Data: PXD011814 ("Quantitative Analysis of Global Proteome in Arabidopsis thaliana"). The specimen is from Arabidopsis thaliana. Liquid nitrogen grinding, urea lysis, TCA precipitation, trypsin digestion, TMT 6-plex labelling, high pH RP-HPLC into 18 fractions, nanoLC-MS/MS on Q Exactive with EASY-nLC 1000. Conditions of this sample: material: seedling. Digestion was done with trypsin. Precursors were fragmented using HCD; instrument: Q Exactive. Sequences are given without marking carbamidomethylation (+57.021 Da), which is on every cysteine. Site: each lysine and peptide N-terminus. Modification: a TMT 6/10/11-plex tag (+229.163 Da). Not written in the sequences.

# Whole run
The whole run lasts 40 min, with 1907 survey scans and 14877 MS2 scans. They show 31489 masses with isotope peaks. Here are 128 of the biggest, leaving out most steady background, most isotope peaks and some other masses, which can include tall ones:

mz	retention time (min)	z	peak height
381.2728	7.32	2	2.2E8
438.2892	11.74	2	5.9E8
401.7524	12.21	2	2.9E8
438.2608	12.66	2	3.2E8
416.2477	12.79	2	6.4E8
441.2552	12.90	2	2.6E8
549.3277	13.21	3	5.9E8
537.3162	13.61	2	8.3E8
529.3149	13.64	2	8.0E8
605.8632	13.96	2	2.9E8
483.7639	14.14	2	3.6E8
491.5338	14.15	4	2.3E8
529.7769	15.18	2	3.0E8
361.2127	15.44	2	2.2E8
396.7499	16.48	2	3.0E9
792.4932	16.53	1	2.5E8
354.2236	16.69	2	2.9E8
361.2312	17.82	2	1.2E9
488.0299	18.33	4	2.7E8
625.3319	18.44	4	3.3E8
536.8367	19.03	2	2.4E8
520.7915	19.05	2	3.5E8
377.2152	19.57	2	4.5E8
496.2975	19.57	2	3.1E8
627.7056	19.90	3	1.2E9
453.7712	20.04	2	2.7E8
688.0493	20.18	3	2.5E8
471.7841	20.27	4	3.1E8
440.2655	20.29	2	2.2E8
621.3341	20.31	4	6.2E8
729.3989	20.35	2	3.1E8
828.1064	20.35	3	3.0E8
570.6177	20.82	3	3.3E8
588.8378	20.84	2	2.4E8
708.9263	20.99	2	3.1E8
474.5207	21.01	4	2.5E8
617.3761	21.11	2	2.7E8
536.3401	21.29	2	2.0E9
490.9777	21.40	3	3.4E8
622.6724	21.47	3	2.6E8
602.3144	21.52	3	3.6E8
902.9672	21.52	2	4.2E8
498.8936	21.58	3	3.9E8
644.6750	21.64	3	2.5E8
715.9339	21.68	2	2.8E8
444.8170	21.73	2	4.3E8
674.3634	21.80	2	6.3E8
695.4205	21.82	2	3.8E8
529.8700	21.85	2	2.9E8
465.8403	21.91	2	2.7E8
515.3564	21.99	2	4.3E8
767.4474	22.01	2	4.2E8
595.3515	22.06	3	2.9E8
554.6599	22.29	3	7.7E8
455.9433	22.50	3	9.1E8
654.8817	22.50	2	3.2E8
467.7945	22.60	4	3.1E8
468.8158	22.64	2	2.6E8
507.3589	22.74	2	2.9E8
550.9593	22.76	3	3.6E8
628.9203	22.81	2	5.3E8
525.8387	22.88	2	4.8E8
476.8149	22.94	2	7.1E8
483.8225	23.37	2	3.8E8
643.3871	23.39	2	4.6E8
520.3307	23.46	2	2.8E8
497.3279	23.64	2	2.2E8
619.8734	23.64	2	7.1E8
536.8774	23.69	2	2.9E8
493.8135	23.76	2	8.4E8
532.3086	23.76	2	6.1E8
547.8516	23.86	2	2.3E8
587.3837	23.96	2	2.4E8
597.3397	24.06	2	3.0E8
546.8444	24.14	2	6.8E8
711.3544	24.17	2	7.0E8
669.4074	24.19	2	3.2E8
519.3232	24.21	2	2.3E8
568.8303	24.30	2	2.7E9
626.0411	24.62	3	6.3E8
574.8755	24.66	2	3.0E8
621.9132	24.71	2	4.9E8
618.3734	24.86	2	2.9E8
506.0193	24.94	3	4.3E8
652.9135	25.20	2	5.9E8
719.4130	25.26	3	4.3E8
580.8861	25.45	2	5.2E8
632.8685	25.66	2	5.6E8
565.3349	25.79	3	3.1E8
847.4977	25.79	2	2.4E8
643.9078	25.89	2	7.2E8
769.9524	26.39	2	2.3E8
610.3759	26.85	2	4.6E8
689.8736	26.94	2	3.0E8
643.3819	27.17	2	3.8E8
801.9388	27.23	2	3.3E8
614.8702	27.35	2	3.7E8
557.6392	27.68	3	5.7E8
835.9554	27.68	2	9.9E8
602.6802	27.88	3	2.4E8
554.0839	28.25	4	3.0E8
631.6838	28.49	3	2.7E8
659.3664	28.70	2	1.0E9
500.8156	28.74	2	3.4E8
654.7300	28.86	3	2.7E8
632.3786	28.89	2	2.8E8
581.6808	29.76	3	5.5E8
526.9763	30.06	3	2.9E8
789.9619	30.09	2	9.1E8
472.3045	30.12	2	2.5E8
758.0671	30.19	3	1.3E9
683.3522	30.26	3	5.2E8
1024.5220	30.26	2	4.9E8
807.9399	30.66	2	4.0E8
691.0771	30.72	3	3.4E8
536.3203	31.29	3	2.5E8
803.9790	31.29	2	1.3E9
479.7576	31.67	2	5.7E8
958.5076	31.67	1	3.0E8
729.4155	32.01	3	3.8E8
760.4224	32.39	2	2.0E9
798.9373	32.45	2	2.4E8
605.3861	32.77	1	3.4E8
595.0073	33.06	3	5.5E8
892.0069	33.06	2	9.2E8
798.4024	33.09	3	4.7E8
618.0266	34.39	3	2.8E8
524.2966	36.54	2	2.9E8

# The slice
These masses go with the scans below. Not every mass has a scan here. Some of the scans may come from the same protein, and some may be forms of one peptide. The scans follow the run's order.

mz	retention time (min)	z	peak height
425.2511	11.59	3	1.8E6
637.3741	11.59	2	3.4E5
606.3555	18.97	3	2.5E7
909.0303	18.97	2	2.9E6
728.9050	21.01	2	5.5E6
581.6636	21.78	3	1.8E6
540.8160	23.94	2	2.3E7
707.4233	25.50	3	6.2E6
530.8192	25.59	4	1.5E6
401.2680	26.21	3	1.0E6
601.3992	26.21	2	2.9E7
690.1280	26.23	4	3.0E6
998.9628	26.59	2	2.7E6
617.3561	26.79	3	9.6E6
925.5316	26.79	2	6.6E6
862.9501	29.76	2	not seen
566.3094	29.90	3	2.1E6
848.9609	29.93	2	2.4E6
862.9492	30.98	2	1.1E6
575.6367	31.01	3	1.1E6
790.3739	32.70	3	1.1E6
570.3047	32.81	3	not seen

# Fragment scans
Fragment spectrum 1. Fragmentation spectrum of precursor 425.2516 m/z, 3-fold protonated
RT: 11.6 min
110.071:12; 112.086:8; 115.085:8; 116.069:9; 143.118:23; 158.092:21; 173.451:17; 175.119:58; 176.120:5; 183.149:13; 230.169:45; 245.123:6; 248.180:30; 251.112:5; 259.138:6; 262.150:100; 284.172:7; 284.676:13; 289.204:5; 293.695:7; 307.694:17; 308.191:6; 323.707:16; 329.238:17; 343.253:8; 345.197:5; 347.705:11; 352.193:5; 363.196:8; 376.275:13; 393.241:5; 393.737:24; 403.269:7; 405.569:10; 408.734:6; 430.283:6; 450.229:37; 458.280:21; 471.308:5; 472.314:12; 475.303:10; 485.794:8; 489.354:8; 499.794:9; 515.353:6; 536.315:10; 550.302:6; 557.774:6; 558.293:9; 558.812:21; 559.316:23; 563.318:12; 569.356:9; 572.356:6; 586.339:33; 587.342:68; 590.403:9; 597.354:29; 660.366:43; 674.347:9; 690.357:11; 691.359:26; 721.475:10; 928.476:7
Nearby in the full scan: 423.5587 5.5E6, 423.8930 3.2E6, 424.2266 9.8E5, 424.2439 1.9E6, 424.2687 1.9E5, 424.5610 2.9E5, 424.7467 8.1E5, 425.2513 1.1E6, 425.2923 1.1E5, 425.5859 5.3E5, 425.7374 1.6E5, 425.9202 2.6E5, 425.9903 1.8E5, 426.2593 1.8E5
Ions assigned:
175.119: y1 +R
363.196: y3 +ST
450.229: y4 +S
563.318: y5 +I
660.366: y6 +P
408.734: y7(2+) +R
329.238: b1 +V
458.280: b2 +E
307.694: b3(2+) +R
499.794: b7(2+)
158.092: y1-17
259.138: y2-17
928.476: y8-17
597.354: b3-17
347.705: b4-17(2+)
430.283: a2
112.086: R-17 immonium
230.169: cleaved tag
176.120: y1 M+1
Peptide matches:
1. VERPISSTR | 0.99

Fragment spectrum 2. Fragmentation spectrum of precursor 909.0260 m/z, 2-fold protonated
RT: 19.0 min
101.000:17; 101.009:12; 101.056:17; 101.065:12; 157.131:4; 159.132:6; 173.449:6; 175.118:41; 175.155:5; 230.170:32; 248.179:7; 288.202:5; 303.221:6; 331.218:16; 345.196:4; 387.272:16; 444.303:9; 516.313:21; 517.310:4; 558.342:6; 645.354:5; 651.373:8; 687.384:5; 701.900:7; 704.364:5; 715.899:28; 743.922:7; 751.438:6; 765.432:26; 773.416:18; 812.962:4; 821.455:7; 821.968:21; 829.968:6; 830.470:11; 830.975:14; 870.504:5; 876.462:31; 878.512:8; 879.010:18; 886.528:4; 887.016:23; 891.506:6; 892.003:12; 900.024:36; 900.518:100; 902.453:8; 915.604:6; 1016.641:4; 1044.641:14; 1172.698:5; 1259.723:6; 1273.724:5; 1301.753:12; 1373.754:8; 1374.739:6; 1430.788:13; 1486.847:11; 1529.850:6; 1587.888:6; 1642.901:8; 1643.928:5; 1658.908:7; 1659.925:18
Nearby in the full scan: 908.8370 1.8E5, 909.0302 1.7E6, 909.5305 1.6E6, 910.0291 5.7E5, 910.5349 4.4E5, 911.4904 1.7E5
Ions assigned:
175.118: y1 +R
288.202: y2 +L
387.272: y3 +V
516.313: y4 +E
645.354: y5 +E
773.416: y6 +Q
902.453: y7 +E
1259.723: y8 +K
1373.754: y9 +N
687.384: y9(2+)
1486.847: y10 +L
743.922: y10(2+)
331.218: b1 +T
444.303: b2 +L
558.342: b3 +N
915.604: b4 +K
1044.641: b5 +E
1172.698: b6 +Q
1301.753: b7 +E
651.373: b7(2+)
1430.788: b8 +E
715.899: b8(2+)
1529.850: b9 +V
765.432: b9(2+)
821.968: b10(2+) +L
812.962: b10-18(2+)
303.221: a1
900.024: precursor-18(2+)
900.518: precursor-17(2+)
230.170: cleaved tag
Peptide matches:
1. TLNKEQEEVLR | 0.99

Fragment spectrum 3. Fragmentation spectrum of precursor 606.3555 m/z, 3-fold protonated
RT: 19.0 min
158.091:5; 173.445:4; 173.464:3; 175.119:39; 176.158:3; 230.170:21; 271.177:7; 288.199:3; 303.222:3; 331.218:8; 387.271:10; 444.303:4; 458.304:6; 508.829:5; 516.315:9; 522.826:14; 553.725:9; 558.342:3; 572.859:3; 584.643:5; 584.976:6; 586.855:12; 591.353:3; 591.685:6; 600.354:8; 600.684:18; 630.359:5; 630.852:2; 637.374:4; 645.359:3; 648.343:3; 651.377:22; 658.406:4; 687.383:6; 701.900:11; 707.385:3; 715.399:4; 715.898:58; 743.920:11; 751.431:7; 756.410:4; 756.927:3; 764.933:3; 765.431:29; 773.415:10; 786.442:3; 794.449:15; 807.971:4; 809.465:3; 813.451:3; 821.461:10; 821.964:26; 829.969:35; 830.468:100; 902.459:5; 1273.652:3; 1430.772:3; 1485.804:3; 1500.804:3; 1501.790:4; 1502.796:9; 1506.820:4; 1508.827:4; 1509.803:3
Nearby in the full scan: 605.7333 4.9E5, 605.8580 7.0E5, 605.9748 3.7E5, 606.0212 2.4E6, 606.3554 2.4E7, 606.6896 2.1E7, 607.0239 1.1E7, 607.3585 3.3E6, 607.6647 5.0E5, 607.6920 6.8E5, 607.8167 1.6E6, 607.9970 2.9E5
Same neutral mass as scan 2, at another charge and at about the same time. Recurring here: scan 2's y2, y3, y4, y5, y6, y7, y9(2+) and y10(2+).
Ions assigned:
175.119: y1 +R
288.199: y2 +L
387.271: y3 +V
516.315: y4 +E
645.359: y5 +E
773.415: y6 +Q
902.459: y7 +E
630.359: y8(2+) +K
687.383: y9(2+) +N
743.920: y10(2+) +L
331.218: b1 +T
444.303: b2 +L
558.342: b3 +N
458.304: b4(2+) +K
522.826: b5(2+) +E
586.855: b6(2+) +Q
651.377: b7(2+) +E
1430.772: b8 +E
715.898: b8(2+)
765.431: b9(2+) +V
821.964: b10(2+) +L
158.091: y1-17
271.177: y2-17
707.385: b8-17(2+)
756.927: b9-17(2+)
813.451: b10-17(2+)
303.222: a1
600.354: precursor-18(3+)
600.684: precursor-17(3+)
230.170: cleaved tag
Peptide matches:
1. TLNKEQEEVLR | 0.99

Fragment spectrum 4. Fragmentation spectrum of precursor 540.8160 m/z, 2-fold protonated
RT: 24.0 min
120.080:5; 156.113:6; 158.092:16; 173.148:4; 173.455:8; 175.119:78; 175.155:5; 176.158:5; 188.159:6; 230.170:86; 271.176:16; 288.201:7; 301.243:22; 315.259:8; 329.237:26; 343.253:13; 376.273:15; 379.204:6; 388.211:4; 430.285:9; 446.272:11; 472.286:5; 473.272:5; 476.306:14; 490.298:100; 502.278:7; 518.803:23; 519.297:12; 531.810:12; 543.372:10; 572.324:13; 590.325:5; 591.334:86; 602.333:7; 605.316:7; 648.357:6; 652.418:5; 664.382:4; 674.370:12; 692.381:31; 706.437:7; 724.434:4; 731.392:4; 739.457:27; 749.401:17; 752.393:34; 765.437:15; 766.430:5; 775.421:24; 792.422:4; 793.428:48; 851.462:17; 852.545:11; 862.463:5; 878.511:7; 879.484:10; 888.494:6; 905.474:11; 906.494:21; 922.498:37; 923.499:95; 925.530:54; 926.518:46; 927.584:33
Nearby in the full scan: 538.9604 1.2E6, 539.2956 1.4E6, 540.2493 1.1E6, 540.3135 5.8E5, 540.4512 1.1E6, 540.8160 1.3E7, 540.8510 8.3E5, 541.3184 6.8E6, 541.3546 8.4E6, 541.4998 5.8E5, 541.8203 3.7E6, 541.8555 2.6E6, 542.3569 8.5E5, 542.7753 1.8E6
Ions assigned:
175.119: y1 +R
288.201: y2 +L
490.298: y4 +TT
752.393: y6 +FD
329.237: b1 +V
476.306: b2 +F
591.334: b3 +D
692.381: b4 +T
793.428: b5 +T
158.092: y1-17
271.176: y2-17
472.286: y4-18
473.272: y4-17
674.370: b4-18
775.421: b5-18
888.494: b6-18
301.243: a1
664.382: a4
765.437: a5
531.810: precursor-18(2+)
120.080: F immonium
230.170: cleaved tag
Peptide matches:
1. VFDTTLR | 0.99

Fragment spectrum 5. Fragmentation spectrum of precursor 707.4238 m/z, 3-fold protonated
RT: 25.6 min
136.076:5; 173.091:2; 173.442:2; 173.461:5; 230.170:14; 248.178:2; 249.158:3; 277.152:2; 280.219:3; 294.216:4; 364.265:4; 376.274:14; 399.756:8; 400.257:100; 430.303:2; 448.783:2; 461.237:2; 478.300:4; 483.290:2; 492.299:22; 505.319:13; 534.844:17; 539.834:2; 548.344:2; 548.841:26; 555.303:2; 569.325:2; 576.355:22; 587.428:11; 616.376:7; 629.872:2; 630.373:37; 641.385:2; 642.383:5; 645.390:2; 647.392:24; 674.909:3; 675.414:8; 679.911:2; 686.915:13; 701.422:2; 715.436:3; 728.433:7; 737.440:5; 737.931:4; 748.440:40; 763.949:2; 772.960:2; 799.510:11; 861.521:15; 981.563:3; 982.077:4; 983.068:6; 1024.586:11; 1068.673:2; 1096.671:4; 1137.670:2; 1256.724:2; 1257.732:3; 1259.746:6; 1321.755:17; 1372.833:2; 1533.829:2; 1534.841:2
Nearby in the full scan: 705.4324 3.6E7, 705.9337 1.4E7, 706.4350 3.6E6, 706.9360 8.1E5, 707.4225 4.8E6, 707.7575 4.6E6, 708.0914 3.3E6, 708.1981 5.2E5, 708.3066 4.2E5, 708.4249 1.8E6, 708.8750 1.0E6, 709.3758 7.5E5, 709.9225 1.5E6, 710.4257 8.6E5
Ions assigned:
376.274: y1 +K
505.319: y2 +E
576.355: y3 +A
647.392: y4 +A
748.440: y5 +T
861.521: y6 +I
1024.586: y7 +Y
1137.670: y8 +I
1321.755: y10 +PS
1533.829: y12 +PD
587.428: b1 +K
294.216: b1(2+)
799.510: b3 +PD
400.257: b3(2+)
448.783: b4(2+) +P
492.299: b5(2+) +S
1096.671: b6 +I
548.841: b6(2+)
1259.746: b7 +Y
630.373: b7(2+)
1372.833: b8 +I
686.915: b8(2+)
737.440: b9(2+) +T
772.960: b10(2+) +A
483.290: b5-18(2+)
539.834: b6-18(2+)
728.433: b9-18(2+)
763.949: b10-18(2+)
1068.673: a6
701.422: precursor-18(3+)
173.091: internal TA
249.158: internal IY-28
277.152: internal IY
461.237: internal PSIY
136.076: Y immonium
230.170: cleaved tag
1534.841: y12 M+1
Peptide matches:
1. KPDPSIYITAAEK | 0.99

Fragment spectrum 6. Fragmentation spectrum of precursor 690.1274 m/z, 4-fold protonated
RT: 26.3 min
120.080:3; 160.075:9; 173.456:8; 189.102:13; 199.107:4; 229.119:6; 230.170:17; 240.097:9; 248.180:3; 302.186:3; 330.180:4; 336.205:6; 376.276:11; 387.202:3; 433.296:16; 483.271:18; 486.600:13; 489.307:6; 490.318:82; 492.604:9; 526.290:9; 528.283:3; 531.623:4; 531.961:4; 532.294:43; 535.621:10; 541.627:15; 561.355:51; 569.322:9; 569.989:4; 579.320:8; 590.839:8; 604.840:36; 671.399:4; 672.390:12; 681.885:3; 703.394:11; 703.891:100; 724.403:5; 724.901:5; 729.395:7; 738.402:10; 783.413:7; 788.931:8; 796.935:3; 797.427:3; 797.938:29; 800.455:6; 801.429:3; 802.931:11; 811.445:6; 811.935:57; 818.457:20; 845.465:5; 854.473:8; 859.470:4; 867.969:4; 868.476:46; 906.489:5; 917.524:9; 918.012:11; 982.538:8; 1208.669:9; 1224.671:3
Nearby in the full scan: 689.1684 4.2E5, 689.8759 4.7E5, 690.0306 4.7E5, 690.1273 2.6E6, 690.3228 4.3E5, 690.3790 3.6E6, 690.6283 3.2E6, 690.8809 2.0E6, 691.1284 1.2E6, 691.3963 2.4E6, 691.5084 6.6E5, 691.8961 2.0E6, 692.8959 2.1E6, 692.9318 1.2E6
Ions assigned:
376.276: y1 +K
433.296: y2 +G
490.318: y3 +G
561.355: y4 +A
818.457: y6 +EQ
917.524: y7 +V
672.390: y5-17
801.429: y6-17
120.080: F immonium
230.170: cleaved tag
Peptide matches:
1. LRLLYECAPM(ox)SFIVEQAGGK selected as M+1 | 0.90

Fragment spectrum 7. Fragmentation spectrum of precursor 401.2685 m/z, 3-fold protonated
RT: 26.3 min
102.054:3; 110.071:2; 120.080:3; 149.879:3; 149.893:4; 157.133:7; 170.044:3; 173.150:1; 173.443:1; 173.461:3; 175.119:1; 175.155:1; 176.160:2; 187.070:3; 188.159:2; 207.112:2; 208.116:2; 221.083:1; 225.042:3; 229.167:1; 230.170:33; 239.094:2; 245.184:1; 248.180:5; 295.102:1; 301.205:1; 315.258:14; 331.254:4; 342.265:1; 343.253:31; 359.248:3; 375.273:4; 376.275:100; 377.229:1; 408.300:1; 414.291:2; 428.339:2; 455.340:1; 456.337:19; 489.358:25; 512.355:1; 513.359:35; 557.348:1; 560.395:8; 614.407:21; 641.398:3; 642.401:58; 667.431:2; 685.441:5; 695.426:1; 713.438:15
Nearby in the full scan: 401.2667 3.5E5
Ions assigned:
376.275: y1 +K
489.358: y2 +I
245.184: y2(2+)
560.395: y3 +A
343.253: b1 +I
456.337: b2 +L
513.359: b3 +G
642.401: b4 +E
713.438: b5 +A
359.248: y1-17
695.426: b5-18
315.258: a1
428.339: a2
614.407: a4
685.441: a5
187.070: internal GE
102.054: E immonium
230.170: cleaved tag
Peptide matches:
1. ILGEAIK | 0.95

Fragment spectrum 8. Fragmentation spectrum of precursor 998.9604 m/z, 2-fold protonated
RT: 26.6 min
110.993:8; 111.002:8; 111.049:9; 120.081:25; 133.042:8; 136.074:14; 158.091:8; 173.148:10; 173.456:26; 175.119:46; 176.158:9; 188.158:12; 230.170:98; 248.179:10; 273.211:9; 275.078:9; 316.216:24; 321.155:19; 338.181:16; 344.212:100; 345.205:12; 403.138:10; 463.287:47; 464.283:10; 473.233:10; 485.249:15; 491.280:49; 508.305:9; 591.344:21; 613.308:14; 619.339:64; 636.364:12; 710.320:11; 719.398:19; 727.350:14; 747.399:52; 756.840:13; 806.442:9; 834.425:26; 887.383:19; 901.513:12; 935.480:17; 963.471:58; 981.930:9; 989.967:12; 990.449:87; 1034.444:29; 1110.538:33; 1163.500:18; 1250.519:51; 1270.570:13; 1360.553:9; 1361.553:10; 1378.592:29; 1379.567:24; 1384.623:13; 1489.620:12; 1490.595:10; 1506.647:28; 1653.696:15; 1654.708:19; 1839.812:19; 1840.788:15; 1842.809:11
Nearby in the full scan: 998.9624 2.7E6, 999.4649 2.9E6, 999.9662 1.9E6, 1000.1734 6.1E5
Ions assigned:
175.119: y1 +R
338.181: y2 +Y
485.249: y3 +F
613.308: y4 +Q
727.350: y5 +N
887.383: y6 +C
1034.444: y7 +F
1163.500: y8 +E
1250.519: y9 +S
1378.592: y10 +Q
1506.647: y11 +Q
1653.696: y12 +F
344.212: b1 +N
491.280: b2 +F
619.339: b3 +Q
747.399: b4 +Q
834.425: b5 +S
963.471: b6 +E
1110.538: b7 +F
1270.570: b8 +C
1384.623: b9 +N
158.091: y1-17
321.155: y2-17
710.320: y5-17
1360.553: y10-18
1361.553: y10-17
1489.620: y11-17
316.216: a1
463.287: a2
591.344: a3
719.398: a4
935.480: a6
989.967: precursor-18(2+)
990.449: precursor-17(2+)
275.078: internal CN
403.138: internal CNQ
120.081: F immonium
133.042: C(cam) immonium
136.074: Y immonium
230.170: cleaved tag
1654.708: y12 M+1
Peptide matches:
1. NFQQSEFCNQFYR | 0.99

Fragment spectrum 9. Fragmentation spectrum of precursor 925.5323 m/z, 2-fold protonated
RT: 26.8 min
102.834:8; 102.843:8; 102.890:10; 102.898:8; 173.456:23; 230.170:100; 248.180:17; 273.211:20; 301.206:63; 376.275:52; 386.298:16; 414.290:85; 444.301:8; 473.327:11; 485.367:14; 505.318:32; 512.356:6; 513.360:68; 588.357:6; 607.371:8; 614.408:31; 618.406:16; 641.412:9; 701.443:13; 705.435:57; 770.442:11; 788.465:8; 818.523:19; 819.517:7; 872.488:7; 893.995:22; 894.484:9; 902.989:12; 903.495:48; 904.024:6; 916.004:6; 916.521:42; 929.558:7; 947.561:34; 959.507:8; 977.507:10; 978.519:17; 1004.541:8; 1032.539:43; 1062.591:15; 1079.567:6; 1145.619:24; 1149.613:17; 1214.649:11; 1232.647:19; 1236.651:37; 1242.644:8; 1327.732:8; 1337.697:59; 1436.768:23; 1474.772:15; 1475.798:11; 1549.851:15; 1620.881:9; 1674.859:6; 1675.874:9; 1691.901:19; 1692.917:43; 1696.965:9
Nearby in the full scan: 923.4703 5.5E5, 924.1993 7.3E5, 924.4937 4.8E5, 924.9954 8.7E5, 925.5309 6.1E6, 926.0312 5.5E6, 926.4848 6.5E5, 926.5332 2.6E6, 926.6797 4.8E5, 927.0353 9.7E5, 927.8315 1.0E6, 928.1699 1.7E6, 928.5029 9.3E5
Ions assigned:
376.275: y1 +K
505.318: y2 +E
618.406: y3 +L
705.435: y4 +S
818.523: y5 +I
947.561: y6 +E
1062.591: y7 +D
1149.613: y8 +S
1236.651: y9 +S
1337.697: y10 +T
1436.768: y11 +V
1549.851: y12 +L
301.206: b1 +A
414.290: b2 +L
513.360: b3 +V
614.408: b4 +T
701.443: b5 +S
788.465: b6 +S
903.495: b7 +D
1032.539: b8 +E
1145.619: b9 +I
1232.647: b10 +S
1474.772: b12 +LE
929.558: y6-18
1214.649: b10-18
1327.732: b11-18
273.211: a1
386.298: a2
485.367: a3
1004.541: a8
916.521: precursor-18(2+)
230.170: cleaved tag
Peptide matches:
1. ALVTSSDEISLEK | 0.99

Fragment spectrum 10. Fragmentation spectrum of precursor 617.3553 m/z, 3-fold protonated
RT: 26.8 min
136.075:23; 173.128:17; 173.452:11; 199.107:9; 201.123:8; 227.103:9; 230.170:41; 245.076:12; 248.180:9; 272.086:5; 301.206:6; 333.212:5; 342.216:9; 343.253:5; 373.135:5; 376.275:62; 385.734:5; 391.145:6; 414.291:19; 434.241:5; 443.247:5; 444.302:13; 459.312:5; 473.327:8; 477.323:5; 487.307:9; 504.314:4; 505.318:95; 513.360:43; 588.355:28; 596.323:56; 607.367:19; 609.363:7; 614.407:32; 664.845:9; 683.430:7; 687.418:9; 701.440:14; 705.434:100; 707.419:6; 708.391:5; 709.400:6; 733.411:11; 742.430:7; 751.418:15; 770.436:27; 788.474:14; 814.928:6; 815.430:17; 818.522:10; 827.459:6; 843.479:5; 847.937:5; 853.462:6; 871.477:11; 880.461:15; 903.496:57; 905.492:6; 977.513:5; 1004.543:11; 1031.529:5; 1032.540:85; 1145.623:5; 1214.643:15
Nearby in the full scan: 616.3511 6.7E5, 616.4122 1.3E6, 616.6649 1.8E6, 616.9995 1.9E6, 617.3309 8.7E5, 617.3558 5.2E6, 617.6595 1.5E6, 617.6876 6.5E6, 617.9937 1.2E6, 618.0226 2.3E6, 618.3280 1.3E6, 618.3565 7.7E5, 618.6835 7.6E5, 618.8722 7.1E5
The same neutral mass as scan 9, in a different charge state and at about the same time. Shared peaks include that scan's b6, b7, b8, b9, y1, y2, y4 and y5.
Ions assigned:
376.275: y1 +K
505.318: y2 +E
705.434: y4 +SL
818.522: y5 +I
301.206: b1 +A
414.291: b2 +L
513.360: b3 +V
614.407: b4 +T
701.440: b5 +S
788.474: b6 +S
903.496: b7 +D
1032.540: b8 +E
1145.623: b9 +I
487.307: y2-18
687.418: y4-18
683.430: b5-18
1214.643: b10-18
1004.543: a8
173.128: internal VT-28
201.123: internal VT
245.076: internal DE
391.145: internal TSSD
443.247: internal EISL
230.170: cleaved tag
Peptide matches:
1. ALVTSSDEISLEK | 0.99

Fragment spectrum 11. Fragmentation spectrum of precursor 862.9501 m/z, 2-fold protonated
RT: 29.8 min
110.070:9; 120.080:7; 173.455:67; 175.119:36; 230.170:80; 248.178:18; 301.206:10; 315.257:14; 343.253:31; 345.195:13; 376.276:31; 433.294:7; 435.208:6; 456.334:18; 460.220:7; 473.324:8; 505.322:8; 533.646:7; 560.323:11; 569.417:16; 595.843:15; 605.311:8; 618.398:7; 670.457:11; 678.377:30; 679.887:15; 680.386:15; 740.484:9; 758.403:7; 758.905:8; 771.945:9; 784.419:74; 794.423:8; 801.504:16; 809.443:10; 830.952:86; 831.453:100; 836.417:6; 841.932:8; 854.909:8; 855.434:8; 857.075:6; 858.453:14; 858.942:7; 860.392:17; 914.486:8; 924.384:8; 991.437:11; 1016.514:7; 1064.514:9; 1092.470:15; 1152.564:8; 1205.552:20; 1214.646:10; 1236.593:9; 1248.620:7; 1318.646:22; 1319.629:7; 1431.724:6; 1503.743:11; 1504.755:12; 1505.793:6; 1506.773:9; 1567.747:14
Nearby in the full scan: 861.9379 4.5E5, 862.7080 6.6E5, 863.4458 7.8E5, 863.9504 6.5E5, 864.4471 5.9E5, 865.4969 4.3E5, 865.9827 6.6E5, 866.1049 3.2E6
Ions assigned:
175.119: y1 +R
924.384: y8
343.253: b1 +L
456.334: b2 +I
569.417: b3 +L
801.504: b5 +TM
860.392: y8-64
1092.470: y10-64
1205.552: y11-64
1318.646: y12-64
315.257: a1
230.170: cleaved tag
Peptide matches:
1. LILTMPASMSM(ox)ER | 0.45
2. LILTMPASM(ox)SMER | 0.45
Too few site-determining ions to place the modification firmly.

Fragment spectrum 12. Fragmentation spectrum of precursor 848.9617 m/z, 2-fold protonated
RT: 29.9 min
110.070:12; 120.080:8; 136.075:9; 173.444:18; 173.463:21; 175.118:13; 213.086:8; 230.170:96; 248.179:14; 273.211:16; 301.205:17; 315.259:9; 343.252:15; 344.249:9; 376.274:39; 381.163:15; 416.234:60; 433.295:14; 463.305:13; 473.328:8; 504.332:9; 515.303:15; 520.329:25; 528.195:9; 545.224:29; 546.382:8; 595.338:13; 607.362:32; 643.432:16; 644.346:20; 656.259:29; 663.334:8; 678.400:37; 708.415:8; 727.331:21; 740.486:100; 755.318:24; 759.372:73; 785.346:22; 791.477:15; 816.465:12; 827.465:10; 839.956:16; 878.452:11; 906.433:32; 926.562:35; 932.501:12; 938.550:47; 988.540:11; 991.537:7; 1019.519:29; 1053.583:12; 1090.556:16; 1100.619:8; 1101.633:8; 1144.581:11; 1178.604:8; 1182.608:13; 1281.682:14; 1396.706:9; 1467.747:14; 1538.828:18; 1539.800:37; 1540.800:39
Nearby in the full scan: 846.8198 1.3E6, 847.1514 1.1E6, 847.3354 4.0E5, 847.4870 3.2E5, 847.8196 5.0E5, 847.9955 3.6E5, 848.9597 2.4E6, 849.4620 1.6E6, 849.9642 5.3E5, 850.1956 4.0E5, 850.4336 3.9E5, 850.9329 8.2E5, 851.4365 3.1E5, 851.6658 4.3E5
Ions assigned:
376.274: y1 +K
463.305: y2 +S
520.329: y3 +G
607.362: y4 +S
678.400: y5 +A
791.477: y6 +L
938.550: y7 +F
1053.583: y8 +D
1182.608: y9 +E
1281.682: y10 +V
1396.706: y11 +D
301.205: b1 +A
416.234: b2 +D
515.303: b3 +V
644.346: b4 +E
759.372: b5 +D
906.433: b6 +F
1019.519: b7 +L
1090.556: b8 +A
273.211: a1
839.956: precursor-18(2+)
120.080: F immonium
230.170: cleaved tag
Peptide matches:
1. ADVEDFLASGSK | 0.99

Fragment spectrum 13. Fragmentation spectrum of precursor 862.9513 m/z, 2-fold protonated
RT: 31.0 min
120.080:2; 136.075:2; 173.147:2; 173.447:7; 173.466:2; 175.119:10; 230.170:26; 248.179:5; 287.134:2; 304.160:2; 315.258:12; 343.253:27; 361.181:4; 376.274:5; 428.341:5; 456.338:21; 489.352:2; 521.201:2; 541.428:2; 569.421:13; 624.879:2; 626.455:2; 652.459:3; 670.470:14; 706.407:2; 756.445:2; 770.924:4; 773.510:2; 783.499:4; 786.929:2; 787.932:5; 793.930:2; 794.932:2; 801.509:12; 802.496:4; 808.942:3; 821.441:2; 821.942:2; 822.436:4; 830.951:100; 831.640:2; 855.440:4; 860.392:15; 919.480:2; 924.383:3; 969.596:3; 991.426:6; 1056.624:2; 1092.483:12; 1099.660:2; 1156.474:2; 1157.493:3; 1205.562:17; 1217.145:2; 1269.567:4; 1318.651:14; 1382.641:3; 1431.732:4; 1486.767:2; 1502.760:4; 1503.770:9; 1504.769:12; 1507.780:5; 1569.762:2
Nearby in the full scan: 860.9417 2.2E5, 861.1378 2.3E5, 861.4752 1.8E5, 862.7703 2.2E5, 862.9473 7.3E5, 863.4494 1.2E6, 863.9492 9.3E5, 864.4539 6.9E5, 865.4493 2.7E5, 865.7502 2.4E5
Ions assigned:
175.119: y1 +R
304.160: y2 +E
924.383: y8
1156.474: y10 +TM
1269.567: y11 +L
1382.641: y12 +I
343.253: b1 +L
456.338: b2 +I
569.421: b3 +L
670.470: b4 +T
801.509: b5 +M
969.596: b7 +PA
1056.624: b8 +S
287.134: y2-17
521.201: y4-17
860.392: y8-64
991.426: y9-64
1092.483: y10-64
1205.562: y11-64
1318.651: y12-64
652.459: b4-18
783.499: b5-18
315.258: a1
428.341: a2
541.428: a3
773.510: a5
830.951: precursor-64(2+)
230.170: cleaved tag
Peptide matches:
1. LILTMPASMSM(ox)ER | 0.75
2. LILTMPASM(ox)SMER | 0.25
Too few site-determining ions to place the modification firmly.

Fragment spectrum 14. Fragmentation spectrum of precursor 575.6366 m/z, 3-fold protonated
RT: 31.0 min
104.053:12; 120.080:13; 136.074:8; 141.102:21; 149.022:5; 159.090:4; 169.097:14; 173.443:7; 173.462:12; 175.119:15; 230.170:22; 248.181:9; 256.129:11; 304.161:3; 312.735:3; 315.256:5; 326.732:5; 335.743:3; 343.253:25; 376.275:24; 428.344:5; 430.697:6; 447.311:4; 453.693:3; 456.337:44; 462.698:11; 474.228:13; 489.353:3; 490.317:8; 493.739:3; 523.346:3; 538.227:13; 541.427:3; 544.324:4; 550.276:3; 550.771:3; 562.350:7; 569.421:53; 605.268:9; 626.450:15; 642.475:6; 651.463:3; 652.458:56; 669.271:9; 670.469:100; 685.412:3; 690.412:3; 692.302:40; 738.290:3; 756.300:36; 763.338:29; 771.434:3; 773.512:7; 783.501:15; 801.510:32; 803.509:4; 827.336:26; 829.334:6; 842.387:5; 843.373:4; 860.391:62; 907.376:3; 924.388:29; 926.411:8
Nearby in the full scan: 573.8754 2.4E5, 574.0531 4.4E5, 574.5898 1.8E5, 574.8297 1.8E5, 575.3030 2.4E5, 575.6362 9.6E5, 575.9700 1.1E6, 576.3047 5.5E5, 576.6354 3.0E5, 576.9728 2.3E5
Ions assigned:
175.119: y1 +R
304.161: y2 +E
538.227: y4 +SM(ox)
669.271: y5 +M
756.300: y6 +S
827.336: y7 +A
924.388: y8 +P
462.698: y8(2+)
343.253: b1 +L
456.337: b2 +I
569.421: b3 +L
670.469: b4 +T
801.510: b5 +M
474.228: y4-64
605.268: y5-64
692.302: y6-64
738.290: y6-18
763.338: y7-64
860.391: y8-64
430.697: y8-64(2+)
453.693: y8-18(2+)
652.458: b4-18
783.501: b5-18
315.256: a1
428.344: a2
541.427: a3
642.475: a4
773.512: a5
141.102: internal PA-28
169.097: internal PA
256.129: internal PAS
104.053: M immonium
230.170: cleaved tag
Peptide matches:
1. LILTMPASMSM(ox)ER | 0.98

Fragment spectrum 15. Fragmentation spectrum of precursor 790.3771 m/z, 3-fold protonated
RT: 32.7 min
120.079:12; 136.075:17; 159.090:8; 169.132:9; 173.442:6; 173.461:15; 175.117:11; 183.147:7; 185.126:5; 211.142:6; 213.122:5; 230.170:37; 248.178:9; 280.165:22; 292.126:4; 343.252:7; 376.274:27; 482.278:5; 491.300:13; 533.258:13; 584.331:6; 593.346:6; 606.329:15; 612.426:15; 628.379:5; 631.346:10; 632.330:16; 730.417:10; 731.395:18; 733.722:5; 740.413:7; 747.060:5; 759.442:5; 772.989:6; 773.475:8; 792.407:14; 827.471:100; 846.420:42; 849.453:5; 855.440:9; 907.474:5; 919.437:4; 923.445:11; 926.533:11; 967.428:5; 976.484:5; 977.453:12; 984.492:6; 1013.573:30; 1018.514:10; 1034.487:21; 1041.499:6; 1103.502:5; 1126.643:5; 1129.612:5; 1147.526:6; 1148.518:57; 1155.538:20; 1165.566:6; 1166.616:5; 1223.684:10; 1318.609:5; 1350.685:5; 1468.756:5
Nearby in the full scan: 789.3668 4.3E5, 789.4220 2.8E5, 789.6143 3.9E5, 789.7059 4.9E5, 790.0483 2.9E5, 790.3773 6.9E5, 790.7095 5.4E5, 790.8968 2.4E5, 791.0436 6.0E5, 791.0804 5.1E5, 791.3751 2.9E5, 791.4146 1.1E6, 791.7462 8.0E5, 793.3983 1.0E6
Ions assigned:
376.274: y1 +K
491.300: y2 +D
606.329: y3 +D
792.407: y4 +W
923.445: y5 +M
343.252: b1 +I
593.346: b3 +YS
740.413: b4 +F
855.440: b5 +N(deam)
1041.499: b7 +EG
1155.538: b8 +N
1318.609: b9 +Y
120.079: F immonium
136.075: Y immonium
159.090: W immonium
230.170: cleaved tag
Peptide matches:
1. IYSFN(deam)EGNYQMWDDK | 0.99

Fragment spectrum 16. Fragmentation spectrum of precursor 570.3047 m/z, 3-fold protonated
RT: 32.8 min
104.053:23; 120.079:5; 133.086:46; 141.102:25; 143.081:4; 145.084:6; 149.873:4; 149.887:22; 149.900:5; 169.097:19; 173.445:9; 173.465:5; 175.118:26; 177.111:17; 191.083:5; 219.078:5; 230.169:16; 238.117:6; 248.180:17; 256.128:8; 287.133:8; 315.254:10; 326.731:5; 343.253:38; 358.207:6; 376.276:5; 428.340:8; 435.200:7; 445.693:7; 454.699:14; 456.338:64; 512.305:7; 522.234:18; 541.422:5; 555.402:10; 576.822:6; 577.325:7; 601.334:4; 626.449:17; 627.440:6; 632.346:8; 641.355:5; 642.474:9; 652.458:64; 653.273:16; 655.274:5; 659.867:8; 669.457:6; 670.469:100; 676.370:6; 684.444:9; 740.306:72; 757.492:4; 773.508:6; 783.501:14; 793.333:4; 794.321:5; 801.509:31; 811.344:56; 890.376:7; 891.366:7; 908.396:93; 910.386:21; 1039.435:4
Relative to scan 14, the neutral mass is about 16.00 Da lighter. Recurring here: that scan's b1, b2, b4, b5 and y1. Moved by the same mass: scan 14's y4 to 522.234, y5 to 653.273, y6 to 740.306, y7 to 811.344, y8 to 908.396.
Ions assigned:
175.118: y1 +R
435.200: y3 +ME
522.234: y4 +S
653.273: y5 +M
740.306: y6 +S
811.344: y7 +A
908.396: y8 +P
454.699: y8(2+)
1039.435: y9 +M
343.253: b1 +L
456.338: b2 +I
670.469: b4 +LT
801.509: b5 +M
287.133: y2-17
793.333: y7-18
794.321: y7-17
890.376: y8-18
891.366: y8-17
445.693: y8-18(2+)
652.458: b4-18
783.501: b5-18
428.340: a2
541.422: a3
642.474: a4
141.102: internal PA-28
169.097: internal PA
191.083: internal SM-28
219.078: internal SM
238.117: internal PAS-18
256.128: internal PAS
104.053: M immonium
230.169: cleaved tag
Peptide matches:
1. LILTMPASMSMER | 0.99

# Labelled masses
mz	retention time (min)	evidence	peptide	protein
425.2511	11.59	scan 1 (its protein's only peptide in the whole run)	VERPISSTR	CKL8 (rests on one peptide)
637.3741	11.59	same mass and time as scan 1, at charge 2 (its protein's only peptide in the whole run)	VERPISSTR	CKL8 (rests on one peptide)
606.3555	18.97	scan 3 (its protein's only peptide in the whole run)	TLNKEQEEVLR	hypothetical protein (A0A178W3A8) (rests on one peptide)
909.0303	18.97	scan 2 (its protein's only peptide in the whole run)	TLNKEQEEVLR	hypothetical protein (A0A178W3A8) (rests on one peptide)
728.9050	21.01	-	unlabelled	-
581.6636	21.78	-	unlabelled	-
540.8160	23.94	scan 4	VFDTTLR	MAM1 (or a close relative)
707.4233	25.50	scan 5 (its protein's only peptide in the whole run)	KPDPSIYITAAEK	At4g39970 (rests on one peptide)
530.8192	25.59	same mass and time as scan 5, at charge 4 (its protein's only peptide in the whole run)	KPDPSIYITAAEK	At4g39970 (rests on one peptide)
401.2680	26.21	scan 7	ILGEAIK	MAM1 (or a close relative)
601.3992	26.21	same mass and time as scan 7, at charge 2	ILGEAIK	MAM1 (or a close relative)
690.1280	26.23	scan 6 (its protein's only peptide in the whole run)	LRLLYECAPM(ox)SFIVEQAGGK selected as M+1	CFBP1 (rests on one peptide)
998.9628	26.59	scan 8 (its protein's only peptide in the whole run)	NFQQSEFCNQFYR	XPO1 (rests on one peptide)
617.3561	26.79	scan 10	ALVTSSDEISLEK	MAM1
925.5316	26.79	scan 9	ALVTSSDEISLEK	MAM1
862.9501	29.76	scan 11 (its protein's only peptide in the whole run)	LILTMPASMSM(ox)ER (site uncertain)	OASC (rests on one peptide)
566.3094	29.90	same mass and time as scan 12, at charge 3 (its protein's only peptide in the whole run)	ADVEDFLASGSK	At3g13930 (rests on one peptide)
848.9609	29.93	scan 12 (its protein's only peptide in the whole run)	ADVEDFLASGSK	At3g13930 (rests on one peptide)
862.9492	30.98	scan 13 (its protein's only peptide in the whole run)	LILTMPASMSM(ox)ER (site uncertain)	OASC (rests on one peptide)
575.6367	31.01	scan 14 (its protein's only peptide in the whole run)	LILTMPASMSM(ox)ER	OASC (rests on one peptide)
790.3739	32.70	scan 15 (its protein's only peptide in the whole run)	IYSFN(deam)EGNYQMWDDK	CFBP1 (rests on one peptide)
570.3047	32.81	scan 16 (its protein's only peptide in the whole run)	LILTMPASMSMER	OASC (rests on one peptide)

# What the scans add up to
- Scans 4, 7, 9 and 10: 3 peptides of Methylthioalkylmalate synthase 1, chloroplastic (MAM1, Q9FG67). These scans cover residues 87-93, 244-250 and 472-484 of its 506 residues. 2 of the peptides could also come from a close relative.
- Scans 6 and 15: 2 peptides of Fructose-1,6-bisphosphatase 1, chloroplastic (CFBP1, P25851). These scans cover residues 293-307 and 360-379 of its 417 residues.